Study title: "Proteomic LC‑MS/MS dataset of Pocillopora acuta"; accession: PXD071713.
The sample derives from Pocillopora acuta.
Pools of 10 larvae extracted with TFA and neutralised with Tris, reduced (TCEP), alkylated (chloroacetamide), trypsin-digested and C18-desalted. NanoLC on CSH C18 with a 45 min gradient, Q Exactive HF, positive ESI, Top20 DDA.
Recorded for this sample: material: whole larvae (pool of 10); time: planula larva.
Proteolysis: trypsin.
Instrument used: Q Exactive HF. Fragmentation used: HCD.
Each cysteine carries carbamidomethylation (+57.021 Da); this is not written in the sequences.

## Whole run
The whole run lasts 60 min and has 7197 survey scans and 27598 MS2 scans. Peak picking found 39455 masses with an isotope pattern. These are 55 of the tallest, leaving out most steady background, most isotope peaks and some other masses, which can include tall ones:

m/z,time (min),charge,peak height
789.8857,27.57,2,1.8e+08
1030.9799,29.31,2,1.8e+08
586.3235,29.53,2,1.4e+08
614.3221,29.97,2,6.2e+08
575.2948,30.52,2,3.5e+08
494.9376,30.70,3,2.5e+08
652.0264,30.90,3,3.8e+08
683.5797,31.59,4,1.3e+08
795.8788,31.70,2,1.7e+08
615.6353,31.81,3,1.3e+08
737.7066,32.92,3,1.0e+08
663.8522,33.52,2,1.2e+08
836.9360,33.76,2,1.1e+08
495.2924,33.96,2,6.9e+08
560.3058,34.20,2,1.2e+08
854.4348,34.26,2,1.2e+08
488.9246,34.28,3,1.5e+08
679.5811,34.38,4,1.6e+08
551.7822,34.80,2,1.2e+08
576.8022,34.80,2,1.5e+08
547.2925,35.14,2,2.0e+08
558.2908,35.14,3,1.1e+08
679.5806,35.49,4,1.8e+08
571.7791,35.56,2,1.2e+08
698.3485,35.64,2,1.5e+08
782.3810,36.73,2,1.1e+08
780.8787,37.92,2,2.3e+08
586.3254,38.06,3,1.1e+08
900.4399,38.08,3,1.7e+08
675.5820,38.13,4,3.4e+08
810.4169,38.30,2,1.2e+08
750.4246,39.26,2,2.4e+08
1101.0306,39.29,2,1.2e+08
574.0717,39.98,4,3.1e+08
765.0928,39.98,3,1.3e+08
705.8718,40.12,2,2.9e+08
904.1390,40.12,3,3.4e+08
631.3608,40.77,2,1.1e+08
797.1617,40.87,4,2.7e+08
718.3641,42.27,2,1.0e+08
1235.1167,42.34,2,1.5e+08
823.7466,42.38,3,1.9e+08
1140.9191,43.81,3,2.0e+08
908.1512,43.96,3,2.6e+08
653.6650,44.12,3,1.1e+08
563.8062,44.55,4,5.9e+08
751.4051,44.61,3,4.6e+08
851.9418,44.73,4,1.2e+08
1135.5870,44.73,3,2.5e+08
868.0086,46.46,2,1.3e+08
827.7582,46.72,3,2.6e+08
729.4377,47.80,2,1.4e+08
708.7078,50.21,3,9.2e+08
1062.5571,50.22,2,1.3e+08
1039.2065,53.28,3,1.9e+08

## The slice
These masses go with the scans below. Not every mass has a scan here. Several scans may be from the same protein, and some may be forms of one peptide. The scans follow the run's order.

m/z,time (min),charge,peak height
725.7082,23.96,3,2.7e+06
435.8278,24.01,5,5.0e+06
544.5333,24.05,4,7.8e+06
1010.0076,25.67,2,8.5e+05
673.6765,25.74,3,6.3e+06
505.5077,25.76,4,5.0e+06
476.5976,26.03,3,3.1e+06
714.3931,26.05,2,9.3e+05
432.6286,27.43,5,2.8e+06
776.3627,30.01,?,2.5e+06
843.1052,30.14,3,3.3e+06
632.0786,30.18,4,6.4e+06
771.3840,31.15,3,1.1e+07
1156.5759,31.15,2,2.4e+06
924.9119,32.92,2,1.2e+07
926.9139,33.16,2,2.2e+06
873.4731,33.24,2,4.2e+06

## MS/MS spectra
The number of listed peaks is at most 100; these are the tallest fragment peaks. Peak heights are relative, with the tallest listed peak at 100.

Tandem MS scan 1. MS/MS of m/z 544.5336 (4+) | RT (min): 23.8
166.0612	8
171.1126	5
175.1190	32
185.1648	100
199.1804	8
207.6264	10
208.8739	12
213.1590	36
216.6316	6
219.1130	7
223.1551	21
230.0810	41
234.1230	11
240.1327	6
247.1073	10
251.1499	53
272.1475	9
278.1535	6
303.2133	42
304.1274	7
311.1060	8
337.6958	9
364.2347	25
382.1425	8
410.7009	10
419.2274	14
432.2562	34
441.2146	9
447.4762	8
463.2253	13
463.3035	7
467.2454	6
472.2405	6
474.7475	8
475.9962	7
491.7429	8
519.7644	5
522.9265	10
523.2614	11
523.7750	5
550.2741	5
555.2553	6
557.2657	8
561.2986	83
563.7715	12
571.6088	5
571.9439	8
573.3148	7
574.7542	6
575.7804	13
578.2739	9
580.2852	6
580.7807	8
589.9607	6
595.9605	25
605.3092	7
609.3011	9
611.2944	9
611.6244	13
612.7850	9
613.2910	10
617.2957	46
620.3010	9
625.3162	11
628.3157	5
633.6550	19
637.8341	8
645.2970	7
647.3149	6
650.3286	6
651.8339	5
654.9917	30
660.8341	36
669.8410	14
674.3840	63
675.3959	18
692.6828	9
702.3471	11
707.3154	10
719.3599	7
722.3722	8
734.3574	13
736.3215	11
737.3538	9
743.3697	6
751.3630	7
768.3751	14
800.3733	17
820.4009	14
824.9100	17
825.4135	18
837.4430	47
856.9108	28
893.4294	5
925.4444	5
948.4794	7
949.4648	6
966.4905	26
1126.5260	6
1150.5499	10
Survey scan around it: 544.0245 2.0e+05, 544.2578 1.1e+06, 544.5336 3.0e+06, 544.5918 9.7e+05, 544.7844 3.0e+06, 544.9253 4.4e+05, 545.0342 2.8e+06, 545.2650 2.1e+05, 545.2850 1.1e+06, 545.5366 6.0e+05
Fragment ions: y1 at 175.12, y2 at 303.21, y3 at 432.26, y3++ at 216.63, y4 at 561.30, y5 at 674.38, y5++ at 337.70, y6 at 837.44, y6++ at 419.23, y7 at 966.49, y8++ at 557.27, y11++ at 736.32, y12++ at 800.37, y13++ at 856.91, y13+++ at 571.61, y14++ at 925.44, y14+++ at 617.30, y14++++ at 463.23, y15+++ at 654.99, y16+++ at 692.68, y16++++ at 519.76, b2 at 213.16, b4 at 463.30, b10++ at 605.31, b11++ at 669.84, b12++ at 751.36, y3-H2O++ at 207.63, y4-H2O++ at 272.15, y7-H2O at 948.48, y7-NH3 at 949.46, y7-H2O++ at 474.75, y9-NH3++ at 612.79, y12-CH4SO++ at 768.38, y13-CH4SO++ at 824.91, b11-H2O++ at 660.83, a2 at 185.16, LH-CO internal at 223.16, LH internal at 251.15, ILH internal at 364.23, LKDD internal at 472.24, y13+++ isotope at 571.94, y9-NH3++ isotope at 613.29, y13-CH4SO++ isotope at 825.41
Leading candidate: VILHLKDDQM(ox)EYLEEKR
Estimated confidence: very strong, 99%
Also possible: n/a
Protein: Histidine kinase/HSP90-like ATPase domain-containing protein (pdam_00020440, A0A3M6UM75, Pocillopora damicornis)

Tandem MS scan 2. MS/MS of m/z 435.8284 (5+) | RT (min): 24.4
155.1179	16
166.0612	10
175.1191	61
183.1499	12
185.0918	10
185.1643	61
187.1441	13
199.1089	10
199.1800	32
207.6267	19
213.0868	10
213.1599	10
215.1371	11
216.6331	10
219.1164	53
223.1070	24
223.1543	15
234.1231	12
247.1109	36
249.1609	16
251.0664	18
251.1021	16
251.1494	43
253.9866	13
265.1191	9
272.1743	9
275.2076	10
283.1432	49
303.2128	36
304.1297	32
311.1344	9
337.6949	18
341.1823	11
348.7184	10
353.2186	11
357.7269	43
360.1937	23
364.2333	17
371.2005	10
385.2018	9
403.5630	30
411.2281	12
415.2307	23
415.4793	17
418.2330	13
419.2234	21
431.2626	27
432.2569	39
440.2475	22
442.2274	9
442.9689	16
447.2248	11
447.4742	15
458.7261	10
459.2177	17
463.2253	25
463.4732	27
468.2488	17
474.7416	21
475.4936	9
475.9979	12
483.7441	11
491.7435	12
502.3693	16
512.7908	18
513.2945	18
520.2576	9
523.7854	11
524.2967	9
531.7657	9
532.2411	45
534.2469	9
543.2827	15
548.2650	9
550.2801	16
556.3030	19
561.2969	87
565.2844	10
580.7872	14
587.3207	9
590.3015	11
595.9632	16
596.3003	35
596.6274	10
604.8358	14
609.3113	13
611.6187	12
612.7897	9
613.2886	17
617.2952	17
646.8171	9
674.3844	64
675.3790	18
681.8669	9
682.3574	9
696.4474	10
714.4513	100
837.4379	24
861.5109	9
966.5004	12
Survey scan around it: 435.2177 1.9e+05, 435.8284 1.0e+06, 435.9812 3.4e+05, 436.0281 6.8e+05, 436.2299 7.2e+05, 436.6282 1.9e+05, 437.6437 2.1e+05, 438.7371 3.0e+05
The same neutral mass as scan 1, in a different charge state. The peaks in common include scan 1's y3++, y4, y5, y5++, y6, y6++, y7 and y14+++.
Fragment ions: y1 at 175.12, y2 at 303.21, y3 at 432.26, y3++ at 216.63, y4 at 561.30, y5 at 674.38, y5++ at 337.69, y6 at 837.44, y6++ at 419.22, y7 at 966.50, y7++ at 483.74, y14+++ at 617.30, b2 at 213.16, y3-NH3 at 415.23, y3-H2O++ at 207.63, y4-H2O at 543.28, y7-H2O++ at 474.74, y8-H2O++ at 548.27, y9-NH3++ at 612.79, a2 at 185.16, ILH internal at 364.23
Leading candidate: VILHLKDDQM(ox)EYLEEKR
Estimated confidence: very strong, 99%
Also possible: n/a
Protein: Histidine kinase/HSP90-like ATPase domain-containing protein (pdam_00020440, A0A3M6UM75, Pocillopora damicornis)

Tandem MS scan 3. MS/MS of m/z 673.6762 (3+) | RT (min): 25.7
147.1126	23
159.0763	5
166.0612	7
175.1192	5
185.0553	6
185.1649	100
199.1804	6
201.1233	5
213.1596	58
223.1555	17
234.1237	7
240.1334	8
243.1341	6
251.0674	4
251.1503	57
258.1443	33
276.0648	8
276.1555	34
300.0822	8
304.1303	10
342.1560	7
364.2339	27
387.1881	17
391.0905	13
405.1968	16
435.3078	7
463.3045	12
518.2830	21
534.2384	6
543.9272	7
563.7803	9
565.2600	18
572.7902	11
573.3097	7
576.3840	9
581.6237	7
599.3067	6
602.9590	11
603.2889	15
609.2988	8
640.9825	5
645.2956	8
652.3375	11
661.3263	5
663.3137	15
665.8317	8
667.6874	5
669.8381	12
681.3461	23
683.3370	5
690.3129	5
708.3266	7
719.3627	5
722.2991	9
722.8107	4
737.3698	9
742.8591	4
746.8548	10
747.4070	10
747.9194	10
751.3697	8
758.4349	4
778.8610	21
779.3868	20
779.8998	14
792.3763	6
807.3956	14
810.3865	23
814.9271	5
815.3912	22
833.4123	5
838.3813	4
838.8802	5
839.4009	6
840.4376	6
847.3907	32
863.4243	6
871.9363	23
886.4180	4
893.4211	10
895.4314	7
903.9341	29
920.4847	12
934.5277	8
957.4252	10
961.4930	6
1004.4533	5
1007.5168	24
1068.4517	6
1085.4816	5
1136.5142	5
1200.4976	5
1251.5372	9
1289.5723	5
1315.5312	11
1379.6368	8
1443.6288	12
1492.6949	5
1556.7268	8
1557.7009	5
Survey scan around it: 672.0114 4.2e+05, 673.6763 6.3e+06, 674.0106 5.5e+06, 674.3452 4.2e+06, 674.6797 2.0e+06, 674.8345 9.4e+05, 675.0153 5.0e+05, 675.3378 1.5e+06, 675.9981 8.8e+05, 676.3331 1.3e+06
Relative to scan 1, this peptide measures about 156.10 Da lighter. The peaks in common include scan 1's b2, b4, b11++ and b12++. Moved by the same mass: that scan's y2 to 147.11 (y1 here), y3 to 276.16 (y2 here), y4 to 405.20 (y3 here), y5 to 518.28 (y4 here), y6 to 681.35 (y5 here).
Fragment ions: y1 at 147.11, y2 at 276.16, y3 at 405.20, y4 at 518.28, y5 at 681.35, y6 at 810.39, y7 at 957.43, y8 at 1085.48, y9 at 1200.50, y10 at 1315.53, y11 at 1443.63, y12 at 1556.73, y12++ at 778.86, y13++ at 847.39, y13+++ at 565.26, y14++ at 903.93, y14+++ at 602.96, b2 at 213.16, b4 at 463.30, b5 at 576.38, b8 at 934.53, b11++ at 669.84, b12++ at 751.37, y2-H2O at 258.14, y3-H2O at 387.19, y6-H2O at 792.38, y7-CH4SO at 893.42, y8-NH3 at 1068.45, y8-H2O++ at 534.24, y9-CH4SO at 1136.51, y10-CH4SO at 1251.54, y11-CH4SO at 1379.64, y13-CH4SO++ at 815.39, y13-H2O++ at 838.38, y13-NH3++ at 838.88, y14-CH4SO++ at 871.94, b11-NH3++ at 661.33, b12-NH3++ at 742.86, b14-H2O++ at 863.42, a2 at 185.16, a4 at 435.31, precursor-CH4SO+++ at 652.34, LH-CO internal at 223.16, LE internal at 243.13, LH internal at 251.15, ILH internal at 364.23, y14+++ isotope at 603.29
Leading candidate: VILHLKDDQM(ox)EYLEEK
Estimated confidence: very strong, 99%
Also possible: n/a
Protein: Histidine kinase/HSP90-like ATPase domain-containing protein (pdam_00020440, A0A3M6UM75, Pocillopora damicornis)

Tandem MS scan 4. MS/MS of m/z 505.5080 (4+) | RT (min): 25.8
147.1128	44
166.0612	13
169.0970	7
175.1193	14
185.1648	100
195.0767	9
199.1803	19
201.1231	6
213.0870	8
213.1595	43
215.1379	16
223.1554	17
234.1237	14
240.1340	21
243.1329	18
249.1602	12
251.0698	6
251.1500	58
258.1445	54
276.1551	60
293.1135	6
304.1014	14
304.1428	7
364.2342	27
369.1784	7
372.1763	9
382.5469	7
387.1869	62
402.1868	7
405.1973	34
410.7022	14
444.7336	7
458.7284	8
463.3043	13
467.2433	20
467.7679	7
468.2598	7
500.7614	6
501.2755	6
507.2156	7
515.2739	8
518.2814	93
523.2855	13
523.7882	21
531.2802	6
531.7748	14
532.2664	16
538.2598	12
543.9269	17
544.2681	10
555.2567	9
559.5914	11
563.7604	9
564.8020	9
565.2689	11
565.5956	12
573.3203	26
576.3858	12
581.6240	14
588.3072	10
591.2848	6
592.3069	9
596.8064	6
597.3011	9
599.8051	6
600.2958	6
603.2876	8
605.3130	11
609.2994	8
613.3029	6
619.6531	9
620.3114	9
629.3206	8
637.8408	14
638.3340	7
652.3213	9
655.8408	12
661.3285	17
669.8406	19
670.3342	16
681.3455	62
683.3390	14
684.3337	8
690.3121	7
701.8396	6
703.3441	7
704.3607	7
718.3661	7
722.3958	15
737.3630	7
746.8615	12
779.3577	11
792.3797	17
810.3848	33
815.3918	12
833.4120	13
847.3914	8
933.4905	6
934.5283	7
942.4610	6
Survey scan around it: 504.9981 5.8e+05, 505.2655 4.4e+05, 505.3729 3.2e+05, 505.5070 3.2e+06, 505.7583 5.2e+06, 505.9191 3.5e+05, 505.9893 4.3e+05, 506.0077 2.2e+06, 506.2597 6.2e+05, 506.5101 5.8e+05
The same neutral mass as scan 3, in a different charge state and at about the same time. Recurring here: that scan's y1, y2, y3, y4, y5, y6, y13++ and y13+++.
Fragment ions: y1 at 147.11, y2 at 276.16, y3 at 405.20, y4 at 518.28, y5 at 681.35, y6 at 810.38, y13++ at 847.39, y13+++ at 565.27, b2 at 213.16, b4 at 463.30, b5 at 576.39, b8 at 934.53, b8++ at 467.77, b10++ at 605.31, b11++ at 669.84, y2-H2O at 258.14, y3-H2O at 387.19, y6-H2O at 792.38, y13-CH4SO++ at 815.39, b9-NH3++ at 523.29, b10-NH3++ at 596.81, b11-NH3++ at 661.33, a2 at 185.16, LE-CO internal at 215.14, LH-CO internal at 223.16, LE internal at 243.13, LH internal at 251.15, EY internal at 293.11, ILH internal at 364.23, LEE internal at 372.18
Leading candidate: VILHLKDDQM(ox)EYLEEK
Estimated confidence: very strong, 99%
Also possible: n/a
Protein: Histidine kinase/HSP90-like ATPase domain-containing protein (pdam_00020440, A0A3M6UM75, Pocillopora damicornis)

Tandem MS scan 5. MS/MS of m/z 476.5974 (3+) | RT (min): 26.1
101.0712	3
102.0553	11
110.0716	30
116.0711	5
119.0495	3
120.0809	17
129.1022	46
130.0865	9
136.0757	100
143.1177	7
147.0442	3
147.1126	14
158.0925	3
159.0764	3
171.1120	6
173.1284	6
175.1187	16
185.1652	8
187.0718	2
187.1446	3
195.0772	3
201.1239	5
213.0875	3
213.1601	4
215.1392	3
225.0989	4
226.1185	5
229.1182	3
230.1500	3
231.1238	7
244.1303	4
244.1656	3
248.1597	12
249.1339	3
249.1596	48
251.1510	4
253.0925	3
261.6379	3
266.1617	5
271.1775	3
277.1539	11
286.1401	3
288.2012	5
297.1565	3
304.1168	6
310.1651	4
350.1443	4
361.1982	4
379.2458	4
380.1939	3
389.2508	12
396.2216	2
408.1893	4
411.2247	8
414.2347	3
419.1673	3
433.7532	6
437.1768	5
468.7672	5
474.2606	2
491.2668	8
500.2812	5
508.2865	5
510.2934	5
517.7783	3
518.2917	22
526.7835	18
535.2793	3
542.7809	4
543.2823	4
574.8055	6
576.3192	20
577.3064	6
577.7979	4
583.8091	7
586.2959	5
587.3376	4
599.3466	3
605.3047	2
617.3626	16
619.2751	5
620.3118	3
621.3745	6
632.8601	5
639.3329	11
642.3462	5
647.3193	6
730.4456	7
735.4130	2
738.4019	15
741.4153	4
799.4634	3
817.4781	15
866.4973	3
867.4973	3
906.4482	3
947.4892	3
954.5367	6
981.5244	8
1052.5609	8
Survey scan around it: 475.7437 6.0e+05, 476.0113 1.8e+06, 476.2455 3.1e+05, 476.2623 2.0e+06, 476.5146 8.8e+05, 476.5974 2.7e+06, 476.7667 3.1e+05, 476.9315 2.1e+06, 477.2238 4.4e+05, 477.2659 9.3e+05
Fragment ions: y1 at 147.11, y2 at 248.16, y3 at 411.22, y4 at 510.29, y5 at 639.33, y6 at 738.40, y7 at 866.50, y7++ at 433.75, y8 at 981.52, y8++ at 491.27, y9 at 1052.56, y9++ at 526.78, y10++ at 576.32, y11++ at 632.86, b2 at 277.15, y1-H2O at 129.10, y1-NH3 at 130.09, y2-H2O at 230.15, y2-NH3++ at 116.07, y9-H2O++ at 517.78, b9-H2O++ at 500.28, a2 at 249.16, VA-CO internal at 143.12, AD-CO internal at 159.08, VA internal at 171.11, LV-CO internal at 185.17, AD internal at 187.07, VE-CO internal at 201.12, LV internal at 213.16, VE internal at 229.12, DK internal at 244.13, VAD internal at 286.14, VADK internal at 414.23, immonium E at 102.06, immonium Y at 136.08, y7 isotope at 867.50
Leading candidate: YLVADKVEVYTK
Estimated confidence: very strong, 99%
Also possible: n/a
Protein: Histidine kinase/HSP90-like ATPase domain-containing protein (pdam_00020440, A0A3M6UM75, Pocillopora damicornis)

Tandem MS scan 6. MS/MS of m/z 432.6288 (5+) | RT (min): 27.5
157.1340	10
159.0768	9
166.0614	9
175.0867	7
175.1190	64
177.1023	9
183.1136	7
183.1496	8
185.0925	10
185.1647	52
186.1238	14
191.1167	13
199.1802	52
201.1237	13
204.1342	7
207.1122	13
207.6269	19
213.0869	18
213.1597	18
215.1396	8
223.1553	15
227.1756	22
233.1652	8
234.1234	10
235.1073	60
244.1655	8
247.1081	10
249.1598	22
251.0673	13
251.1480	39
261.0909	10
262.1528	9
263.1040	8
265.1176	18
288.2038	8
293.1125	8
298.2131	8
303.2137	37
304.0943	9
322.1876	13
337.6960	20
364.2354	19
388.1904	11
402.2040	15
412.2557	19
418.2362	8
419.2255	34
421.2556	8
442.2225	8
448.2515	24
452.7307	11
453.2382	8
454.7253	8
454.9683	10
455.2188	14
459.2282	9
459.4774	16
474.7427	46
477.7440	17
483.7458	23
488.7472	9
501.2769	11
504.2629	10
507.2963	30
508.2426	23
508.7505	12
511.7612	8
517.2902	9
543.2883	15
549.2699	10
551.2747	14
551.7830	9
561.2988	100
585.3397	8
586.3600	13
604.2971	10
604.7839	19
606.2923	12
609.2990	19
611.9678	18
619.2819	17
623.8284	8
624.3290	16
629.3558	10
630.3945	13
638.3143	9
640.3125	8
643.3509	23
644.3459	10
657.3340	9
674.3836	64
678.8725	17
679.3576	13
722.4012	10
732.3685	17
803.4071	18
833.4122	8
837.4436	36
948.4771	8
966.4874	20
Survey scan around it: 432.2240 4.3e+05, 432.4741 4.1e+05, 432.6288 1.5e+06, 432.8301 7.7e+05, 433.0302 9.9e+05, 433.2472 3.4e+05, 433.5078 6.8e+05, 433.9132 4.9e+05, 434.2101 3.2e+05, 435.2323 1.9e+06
Against scan 1, the neutral mass is about 16.00 Da lighter. The peaks in common include that scan's y1, y2, y4, y5, y5++, y6, y6++ and y7. Moved by the same mass, divided by the ion's charge: that scan's y8++ to 549.27, y14+++ to 611.97.
Fragment ions: y1 at 175.12, y2 at 303.21, y4 at 561.30, y5 at 674.38, y5++ at 337.70, y6 at 837.44, y6++ at 419.23, y7 at 966.49, y7++ at 483.75, y8++ at 549.27, y14+++ at 611.97, b2 at 213.16, y3-H2O++ at 207.63, y4-H2O at 543.29, y7-H2O at 948.48, y7-H2O++ at 474.74, y9-H2O++ at 604.30, y9-NH3++ at 604.78, a2 at 185.16, ILH internal at 364.24
Leading candidate: VILHLKDDQMEYLEEKR
Estimated confidence: very strong, 99%
Also possible: n/a
Protein: Histidine kinase/HSP90-like ATPase domain-containing protein (pdam_00020440, A0A3M6UM75, Pocillopora damicornis)

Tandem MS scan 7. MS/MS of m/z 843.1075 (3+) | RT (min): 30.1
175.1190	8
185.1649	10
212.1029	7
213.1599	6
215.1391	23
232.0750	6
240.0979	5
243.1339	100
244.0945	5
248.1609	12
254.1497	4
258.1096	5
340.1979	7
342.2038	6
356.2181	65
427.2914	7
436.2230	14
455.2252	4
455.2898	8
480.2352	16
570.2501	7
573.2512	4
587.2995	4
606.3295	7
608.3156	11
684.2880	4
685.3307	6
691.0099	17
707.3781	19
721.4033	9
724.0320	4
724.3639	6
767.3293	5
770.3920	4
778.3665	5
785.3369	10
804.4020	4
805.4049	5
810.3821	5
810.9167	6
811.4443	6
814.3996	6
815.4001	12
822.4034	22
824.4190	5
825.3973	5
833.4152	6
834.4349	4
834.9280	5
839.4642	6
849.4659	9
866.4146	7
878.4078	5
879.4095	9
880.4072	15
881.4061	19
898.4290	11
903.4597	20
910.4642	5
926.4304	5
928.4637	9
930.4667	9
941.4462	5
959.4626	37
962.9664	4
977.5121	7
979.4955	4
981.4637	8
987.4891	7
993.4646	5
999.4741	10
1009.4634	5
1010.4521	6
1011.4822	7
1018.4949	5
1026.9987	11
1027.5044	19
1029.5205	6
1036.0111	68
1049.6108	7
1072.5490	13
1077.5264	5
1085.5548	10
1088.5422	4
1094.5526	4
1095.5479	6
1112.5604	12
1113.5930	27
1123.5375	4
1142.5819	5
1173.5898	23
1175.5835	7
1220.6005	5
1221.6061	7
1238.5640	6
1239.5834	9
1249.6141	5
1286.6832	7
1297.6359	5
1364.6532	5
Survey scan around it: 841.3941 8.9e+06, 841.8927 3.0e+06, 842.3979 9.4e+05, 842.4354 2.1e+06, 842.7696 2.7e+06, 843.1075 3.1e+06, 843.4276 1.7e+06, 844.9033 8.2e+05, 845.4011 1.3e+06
Fragment ions: y2 at 248.16, y4 at 436.22, y6 at 606.33, y7 at 707.38, y8 at 822.40, y9 at 959.46, y9++ at 480.24, y10 at 1072.55, y11 at 1173.59, y11++ at 587.30, y12 at 1286.68, y16++ at 866.41, y17++ at 930.47, y18++ at 987.49, y19++ at 1036.01, y20++ at 1085.55, y20+++ at 724.03, b2 at 243.13, b3 at 356.22, b4 at 455.29, y8-H2O at 804.40, y9-H2O at 941.45, y19-H2O++ at 1027.00, y19-NH3++ at 1027.50, b11-H2O at 1221.61, a2 at 215.14, a4 at 427.29, IV-CO internal at 185.16, PN internal at 212.10, IV internal at 213.16, PNK internal at 340.20, EIV internal at 342.20, PNKD internal at 455.23, PNKDD internal at 570.25, y20+++ isotope at 724.36, y8-H2O isotope at 805.40
Leading candidate: IEIVPNKDDNTLTIHDTGIGMTK picked at isotope +2
Estimated confidence: very strong, 99%
Also possible: n/a
Protein: Histidine kinase/HSP90-like ATPase domain-containing protein (pdam_00020440, A0A3M6UM75, Pocillopora damicornis)

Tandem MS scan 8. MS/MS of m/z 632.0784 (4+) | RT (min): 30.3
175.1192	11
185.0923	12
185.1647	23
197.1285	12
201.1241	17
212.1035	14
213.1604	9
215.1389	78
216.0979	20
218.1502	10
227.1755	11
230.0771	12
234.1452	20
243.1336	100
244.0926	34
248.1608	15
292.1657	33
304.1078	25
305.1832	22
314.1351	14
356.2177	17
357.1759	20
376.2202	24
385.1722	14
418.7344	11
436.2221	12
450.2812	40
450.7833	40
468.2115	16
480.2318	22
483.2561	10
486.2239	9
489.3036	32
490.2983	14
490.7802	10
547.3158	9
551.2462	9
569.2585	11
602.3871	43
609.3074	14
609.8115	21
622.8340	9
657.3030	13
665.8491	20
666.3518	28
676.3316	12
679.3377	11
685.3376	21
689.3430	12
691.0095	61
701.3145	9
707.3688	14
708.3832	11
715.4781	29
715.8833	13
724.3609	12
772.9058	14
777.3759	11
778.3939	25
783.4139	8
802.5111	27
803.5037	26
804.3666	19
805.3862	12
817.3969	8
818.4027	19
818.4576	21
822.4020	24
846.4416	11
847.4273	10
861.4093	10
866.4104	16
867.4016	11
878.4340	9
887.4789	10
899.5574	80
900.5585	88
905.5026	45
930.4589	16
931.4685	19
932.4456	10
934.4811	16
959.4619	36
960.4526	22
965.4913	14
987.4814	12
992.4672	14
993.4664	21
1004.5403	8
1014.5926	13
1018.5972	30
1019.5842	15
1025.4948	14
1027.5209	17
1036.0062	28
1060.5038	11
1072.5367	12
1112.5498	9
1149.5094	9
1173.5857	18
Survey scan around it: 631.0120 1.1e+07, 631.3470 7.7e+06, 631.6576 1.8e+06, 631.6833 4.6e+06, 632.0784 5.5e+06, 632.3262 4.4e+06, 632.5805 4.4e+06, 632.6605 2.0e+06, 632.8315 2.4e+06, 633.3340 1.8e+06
Fragment ions: y2 at 248.16, y4 at 436.22, y7 at 707.37, y8 at 822.40, y9 at 959.46, y9++ at 480.23, y10 at 1072.54, y11 at 1173.59, y16++ at 866.41, y17++ at 930.46, y18++ at 987.48, y19++ at 1036.01, y19+++ at 691.01, b2 at 243.13, b3 at 356.22, y8-NH3 at 805.39, a2 at 215.14
Leading candidate: IEIVPNKDDNTLTIHDTGIGMTK
Estimated confidence: very strong, 99%
Also possible: n/a
Protein: Histidine kinase/HSP90-like ATPase domain-containing protein (pdam_00020440, A0A3M6UM75, Pocillopora damicornis)
Likely also present: YKPTDATTNPSLLLAASK, charge 3, m/z 631.01; its peaks: y2 at 234.15, b2 at 292.17, y3 at 305.18, y4 at 376.22, y5 at 489.30, y6 at 602.39, b6 at 676.33, b7 at 777.38, y9 at 899.56, b9 at 992.47

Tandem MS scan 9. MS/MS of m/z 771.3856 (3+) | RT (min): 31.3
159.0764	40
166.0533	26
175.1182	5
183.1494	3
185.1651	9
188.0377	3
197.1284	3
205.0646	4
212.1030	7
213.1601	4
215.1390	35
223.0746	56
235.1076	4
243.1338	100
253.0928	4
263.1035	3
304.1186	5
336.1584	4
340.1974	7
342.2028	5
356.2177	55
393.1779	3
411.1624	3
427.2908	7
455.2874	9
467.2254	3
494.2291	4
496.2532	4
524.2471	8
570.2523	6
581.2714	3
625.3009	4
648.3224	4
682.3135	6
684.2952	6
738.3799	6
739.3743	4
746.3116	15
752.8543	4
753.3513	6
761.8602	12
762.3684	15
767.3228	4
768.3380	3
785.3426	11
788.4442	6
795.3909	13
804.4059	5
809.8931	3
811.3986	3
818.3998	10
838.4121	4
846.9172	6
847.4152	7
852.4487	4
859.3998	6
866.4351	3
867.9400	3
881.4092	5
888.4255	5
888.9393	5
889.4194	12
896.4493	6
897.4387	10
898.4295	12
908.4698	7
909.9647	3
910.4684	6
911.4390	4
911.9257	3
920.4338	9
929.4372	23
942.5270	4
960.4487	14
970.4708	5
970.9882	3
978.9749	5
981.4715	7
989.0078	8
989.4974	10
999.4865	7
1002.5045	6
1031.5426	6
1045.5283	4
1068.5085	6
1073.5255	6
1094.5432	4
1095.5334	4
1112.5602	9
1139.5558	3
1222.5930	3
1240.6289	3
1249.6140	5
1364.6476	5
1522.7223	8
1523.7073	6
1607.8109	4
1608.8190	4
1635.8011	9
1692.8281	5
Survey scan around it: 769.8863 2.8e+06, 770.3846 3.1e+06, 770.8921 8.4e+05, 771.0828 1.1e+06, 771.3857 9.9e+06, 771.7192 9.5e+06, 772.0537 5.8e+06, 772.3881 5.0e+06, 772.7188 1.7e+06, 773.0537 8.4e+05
Compared with scan 8, this peptide measures about 213.15 Da lighter. Recurring here: scan 8's b2 and b3. Moved by the same mass: that scan's y4 to 223.07 (y2 here), y7 to 494.23 (y5 here), y9 to 746.31 (y7 here), y10 to 859.40 (y8 here), y11 to 960.45 (y9 here).
Fragment ions: y1 at 166.05, y2 at 223.07, y3 at 336.16, y4 at 393.18, y5 at 494.23, y7 at 746.31, y8 at 859.40, y9 at 960.45, y10 at 1073.53, y17++ at 929.44, y18++ at 978.97, b2 at 243.13, b3 at 356.22, b4 at 455.29, b15++ at 852.45, b16++ at 909.96, b18++ at 989.01, b19++ at 1045.53, y2-CH4SO at 159.08, y2-H2O at 205.06, y7-CH4SO at 682.31, y9-CH4SO at 896.45, y17-CH4SO++ at 897.44, y17-H2O++ at 920.43, y18-NH3++ at 970.47, b11-NH3 at 1222.59, a2 at 215.14, a4 at 427.29, IV-CO internal at 185.17, VP internal at 197.13, PN internal at 212.10, IV internal at 213.16, HD internal at 253.09, PNK internal at 340.20, EIV internal at 342.20, HDTG internal at 411.16, TIHD internal at 467.23, PNKDD internal at 570.25, PNKDDN internal at 684.30, b16++ isotope at 910.47
Leading candidate: IEIVPNKDDNTLTIHDTGIGM(ox)
Estimated confidence: very strong, 99%
Also possible: n/a
Protein: Histidine kinase/HSP90-like ATPase domain-containing protein (pdam_00020440, A0A3M6UM75, Pocillopora damicornis)

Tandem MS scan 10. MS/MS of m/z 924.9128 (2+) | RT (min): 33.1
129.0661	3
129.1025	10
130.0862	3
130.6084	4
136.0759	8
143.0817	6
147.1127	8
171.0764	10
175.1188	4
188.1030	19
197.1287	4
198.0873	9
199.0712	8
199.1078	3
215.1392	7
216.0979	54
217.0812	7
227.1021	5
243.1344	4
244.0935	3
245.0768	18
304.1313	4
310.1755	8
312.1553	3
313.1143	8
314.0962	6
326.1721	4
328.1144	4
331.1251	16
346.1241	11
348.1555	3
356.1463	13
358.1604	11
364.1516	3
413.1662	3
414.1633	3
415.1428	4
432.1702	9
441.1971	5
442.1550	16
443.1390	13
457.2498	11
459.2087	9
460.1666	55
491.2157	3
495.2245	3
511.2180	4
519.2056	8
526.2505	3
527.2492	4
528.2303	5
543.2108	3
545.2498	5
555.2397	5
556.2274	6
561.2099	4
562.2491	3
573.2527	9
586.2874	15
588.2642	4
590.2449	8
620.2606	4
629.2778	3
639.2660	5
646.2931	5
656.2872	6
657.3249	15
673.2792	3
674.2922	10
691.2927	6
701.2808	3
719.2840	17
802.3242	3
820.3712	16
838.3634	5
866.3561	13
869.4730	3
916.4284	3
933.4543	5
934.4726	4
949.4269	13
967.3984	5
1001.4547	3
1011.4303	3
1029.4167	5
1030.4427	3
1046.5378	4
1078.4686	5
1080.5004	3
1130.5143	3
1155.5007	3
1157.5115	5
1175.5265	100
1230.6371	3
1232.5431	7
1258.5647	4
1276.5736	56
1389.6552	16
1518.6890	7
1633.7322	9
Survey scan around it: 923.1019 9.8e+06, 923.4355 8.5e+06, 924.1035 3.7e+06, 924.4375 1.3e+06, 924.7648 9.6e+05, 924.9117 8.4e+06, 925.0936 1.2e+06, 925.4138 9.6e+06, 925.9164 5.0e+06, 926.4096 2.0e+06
Fragment ions: y1 at 147.11, y2 at 310.18, y3 at 457.25, y4 at 586.29, y5 at 657.32, y7 at 949.43, y8 at 1078.47, y9 at 1175.53, y9++ at 588.26, y10 at 1276.57, y11 at 1389.66, y12 at 1518.69, y13 at 1633.73, b2 at 216.10, b3 at 331.13, b4 at 460.17, b5 at 573.25, b6 at 674.29, y1-H2O at 129.10, y1-NH3 at 130.09, y9-H2O at 1157.51, y10-H2O at 1258.56, b2-H2O at 198.09, b2-NH3 at 199.07, b3-H2O at 313.11, b3-NH3 at 314.10, b4-H2O at 442.16, b4-NH3 at 443.14, b5-H2O at 555.24, b5-NH3 at 556.23, b6-H2O at 656.29, b9-H2O at 1011.43, a2 at 188.10, a4 at 432.17, IT-H2O internal at 197.13, TP internal at 199.11, IT internal at 215.14, TD internal at 217.08, PE internal at 227.10, EI internal at 243.13, DE internal at 245.08, TDE-H2O internal at 328.11, TDE internal at 346.12, AEF internal at 348.16, PEE internal at 356.15, DEI internal at 358.16, EYA internal at 364.15, TDEI internal at 459.21, YAEF internal at 511.22, PEEY internal at 519.21, PEEYA internal at 590.24, PEEYAE internal at 719.28, immonium Y at 136.08
Leading candidate: NTDEITPEEYAEFYK
Estimated confidence: very strong, 99%
Also possible: n/a
Protein: Histidine kinase/HSP90-like ATPase domain-containing protein (pdam_00020440, A0A3M6UM75, Pocillopora damicornis)

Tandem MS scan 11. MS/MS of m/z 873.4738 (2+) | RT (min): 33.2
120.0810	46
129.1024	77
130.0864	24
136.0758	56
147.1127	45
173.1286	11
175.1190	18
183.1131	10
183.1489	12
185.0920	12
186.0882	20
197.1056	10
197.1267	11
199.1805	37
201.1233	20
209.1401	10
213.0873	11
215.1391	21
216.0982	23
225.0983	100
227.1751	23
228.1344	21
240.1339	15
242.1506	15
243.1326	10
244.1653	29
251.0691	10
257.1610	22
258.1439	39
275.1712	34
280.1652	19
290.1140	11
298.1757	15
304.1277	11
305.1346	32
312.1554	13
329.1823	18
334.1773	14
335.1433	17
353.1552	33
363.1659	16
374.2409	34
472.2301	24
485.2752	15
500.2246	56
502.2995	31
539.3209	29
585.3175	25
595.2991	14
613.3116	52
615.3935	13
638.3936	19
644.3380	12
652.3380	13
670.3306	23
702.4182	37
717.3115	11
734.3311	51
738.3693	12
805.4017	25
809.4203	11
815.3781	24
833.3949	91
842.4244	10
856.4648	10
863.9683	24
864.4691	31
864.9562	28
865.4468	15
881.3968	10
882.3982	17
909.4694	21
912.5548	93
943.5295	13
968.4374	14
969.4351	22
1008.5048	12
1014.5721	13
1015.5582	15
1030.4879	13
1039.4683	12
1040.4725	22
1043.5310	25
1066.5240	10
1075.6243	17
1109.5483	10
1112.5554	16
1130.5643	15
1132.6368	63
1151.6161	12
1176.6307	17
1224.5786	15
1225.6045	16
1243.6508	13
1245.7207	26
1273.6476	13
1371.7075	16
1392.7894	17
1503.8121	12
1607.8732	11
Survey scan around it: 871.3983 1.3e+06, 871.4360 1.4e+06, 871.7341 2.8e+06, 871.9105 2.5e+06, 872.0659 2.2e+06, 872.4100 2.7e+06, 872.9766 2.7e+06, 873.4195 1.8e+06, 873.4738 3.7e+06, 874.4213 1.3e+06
Fragment ions: y1 at 147.11, y2 at 275.17, y3 at 374.24, y4 at 502.30, y6 at 702.42, y8 at 912.55, y9 at 1075.62, y10 at 1132.64, y11 at 1245.72, y12 at 1392.79, y14 at 1607.87, b2 at 225.10, b3 at 353.16, b4 at 500.22, b5 at 613.31, b6 at 670.33, b7 at 833.39, b9 at 1043.53, b10 at 1130.56, b11 at 1243.65, b12 at 1371.71, y1-H2O at 129.10, y1-NH3 at 130.09, y2-H2O at 257.16, y2-NH3 at 258.14, y4-NH3 at 485.28, y13-NH3 at 1503.81, b3-H2O at 335.14, b5-H2O at 595.30, b7-H2O at 815.38, b10-H2O at 1112.56, a2 at 197.11, a4 at 472.23, a5 at 585.32, a7 at 805.40, precursor-H2O++ at 863.97, precursor-NH3++ at 864.47, IS-CO internal at 173.13, IS-H2O internal at 183.11, IS internal at 201.12, SQ internal at 216.10, QV internal at 228.13, LQ internal at 242.15, PIS-H2O internal at 280.17, PIS internal at 298.18, SLQ internal at 329.18, IGY internal at 334.18, SQF internal at 363.17, PISLQ internal at 539.32, immonium F at 120.08, immonium Y at 136.08
Leading candidate: HSQFIGYPISLQVQK picked at isotope +1
Estimated confidence: very strong, 99%
Also possible: n/a
Protein: Histidine kinase/HSP90-like ATPase domain-containing protein (pdam_00020440, A0A3M6UM75, Pocillopora damicornis)

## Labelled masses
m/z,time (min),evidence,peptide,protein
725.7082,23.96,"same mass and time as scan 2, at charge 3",VILHLKDDQM(ox)EYLEEKR,Histidine kinase/HSP90-like ATPase domain-containing protein (A0A3M6UM75)
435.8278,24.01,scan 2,VILHLKDDQM(ox)EYLEEKR,Histidine kinase/HSP90-like ATPase domain-containing protein (A0A3M6UM75)
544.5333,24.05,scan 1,VILHLKDDQM(ox)EYLEEKR,Histidine kinase/HSP90-like ATPase domain-containing protein (A0A3M6UM75)
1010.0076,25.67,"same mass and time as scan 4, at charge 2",VILHLKDDQM(ox)EYLEEK,Histidine kinase/HSP90-like ATPase domain-containing protein (A0A3M6UM75)
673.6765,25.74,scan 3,VILHLKDDQM(ox)EYLEEK,Histidine kinase/HSP90-like ATPase domain-containing protein (A0A3M6UM75)
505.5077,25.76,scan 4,VILHLKDDQM(ox)EYLEEK,Histidine kinase/HSP90-like ATPase domain-containing protein (A0A3M6UM75)
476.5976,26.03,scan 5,YLVADKVEVYTK,Histidine kinase/HSP90-like ATPase domain-containing protein (A0A3M6UM75)
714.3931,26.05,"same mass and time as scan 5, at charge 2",YLVADKVEVYTK,Histidine kinase/HSP90-like ATPase domain-containing protein (A0A3M6UM75)
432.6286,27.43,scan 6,VILHLKDDQMEYLEEKR,Histidine kinase/HSP90-like ATPase domain-containing protein (A0A3M6UM75)
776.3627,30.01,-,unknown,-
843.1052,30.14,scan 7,IEIVPNKDDNTLTIHDTGIGMTK picked at isotope +2,Histidine kinase/HSP90-like ATPase domain-containing protein (A0A3M6UM75)
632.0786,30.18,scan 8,IEIVPNKDDNTLTIHDTGIGMTK,Histidine kinase/HSP90-like ATPase domain-containing protein (A0A3M6UM75)
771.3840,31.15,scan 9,IEIVPNKDDNTLTIHDTGIGM(ox),Histidine kinase/HSP90-like ATPase domain-containing protein (A0A3M6UM75)
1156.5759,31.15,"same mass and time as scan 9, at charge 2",IEIVPNKDDNTLTIHDTGIGM(ox),Histidine kinase/HSP90-like ATPase domain-containing protein (A0A3M6UM75)
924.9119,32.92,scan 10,NTDEITPEEYAEFYK,Histidine kinase/HSP90-like ATPase domain-containing protein (A0A3M6UM75)
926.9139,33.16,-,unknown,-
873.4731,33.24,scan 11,HSQFIGYPISLQVQK picked at isotope +1,Histidine kinase/HSP90-like ATPase domain-containing protein (A0A3M6UM75)

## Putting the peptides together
- Scans 1, 2, 3, 4, 5, 6, 7, 8, 9, 10 and 11: 7 peptides of Histidine kinase/HSP90-like ATPase domain-containing protein (pdam_00020440, A0A3M6UM75, Pocillopora damicornis). These scans cover residues 77-99, 141-152, 185-201, 209-223 and 298-312 of its 733 residues.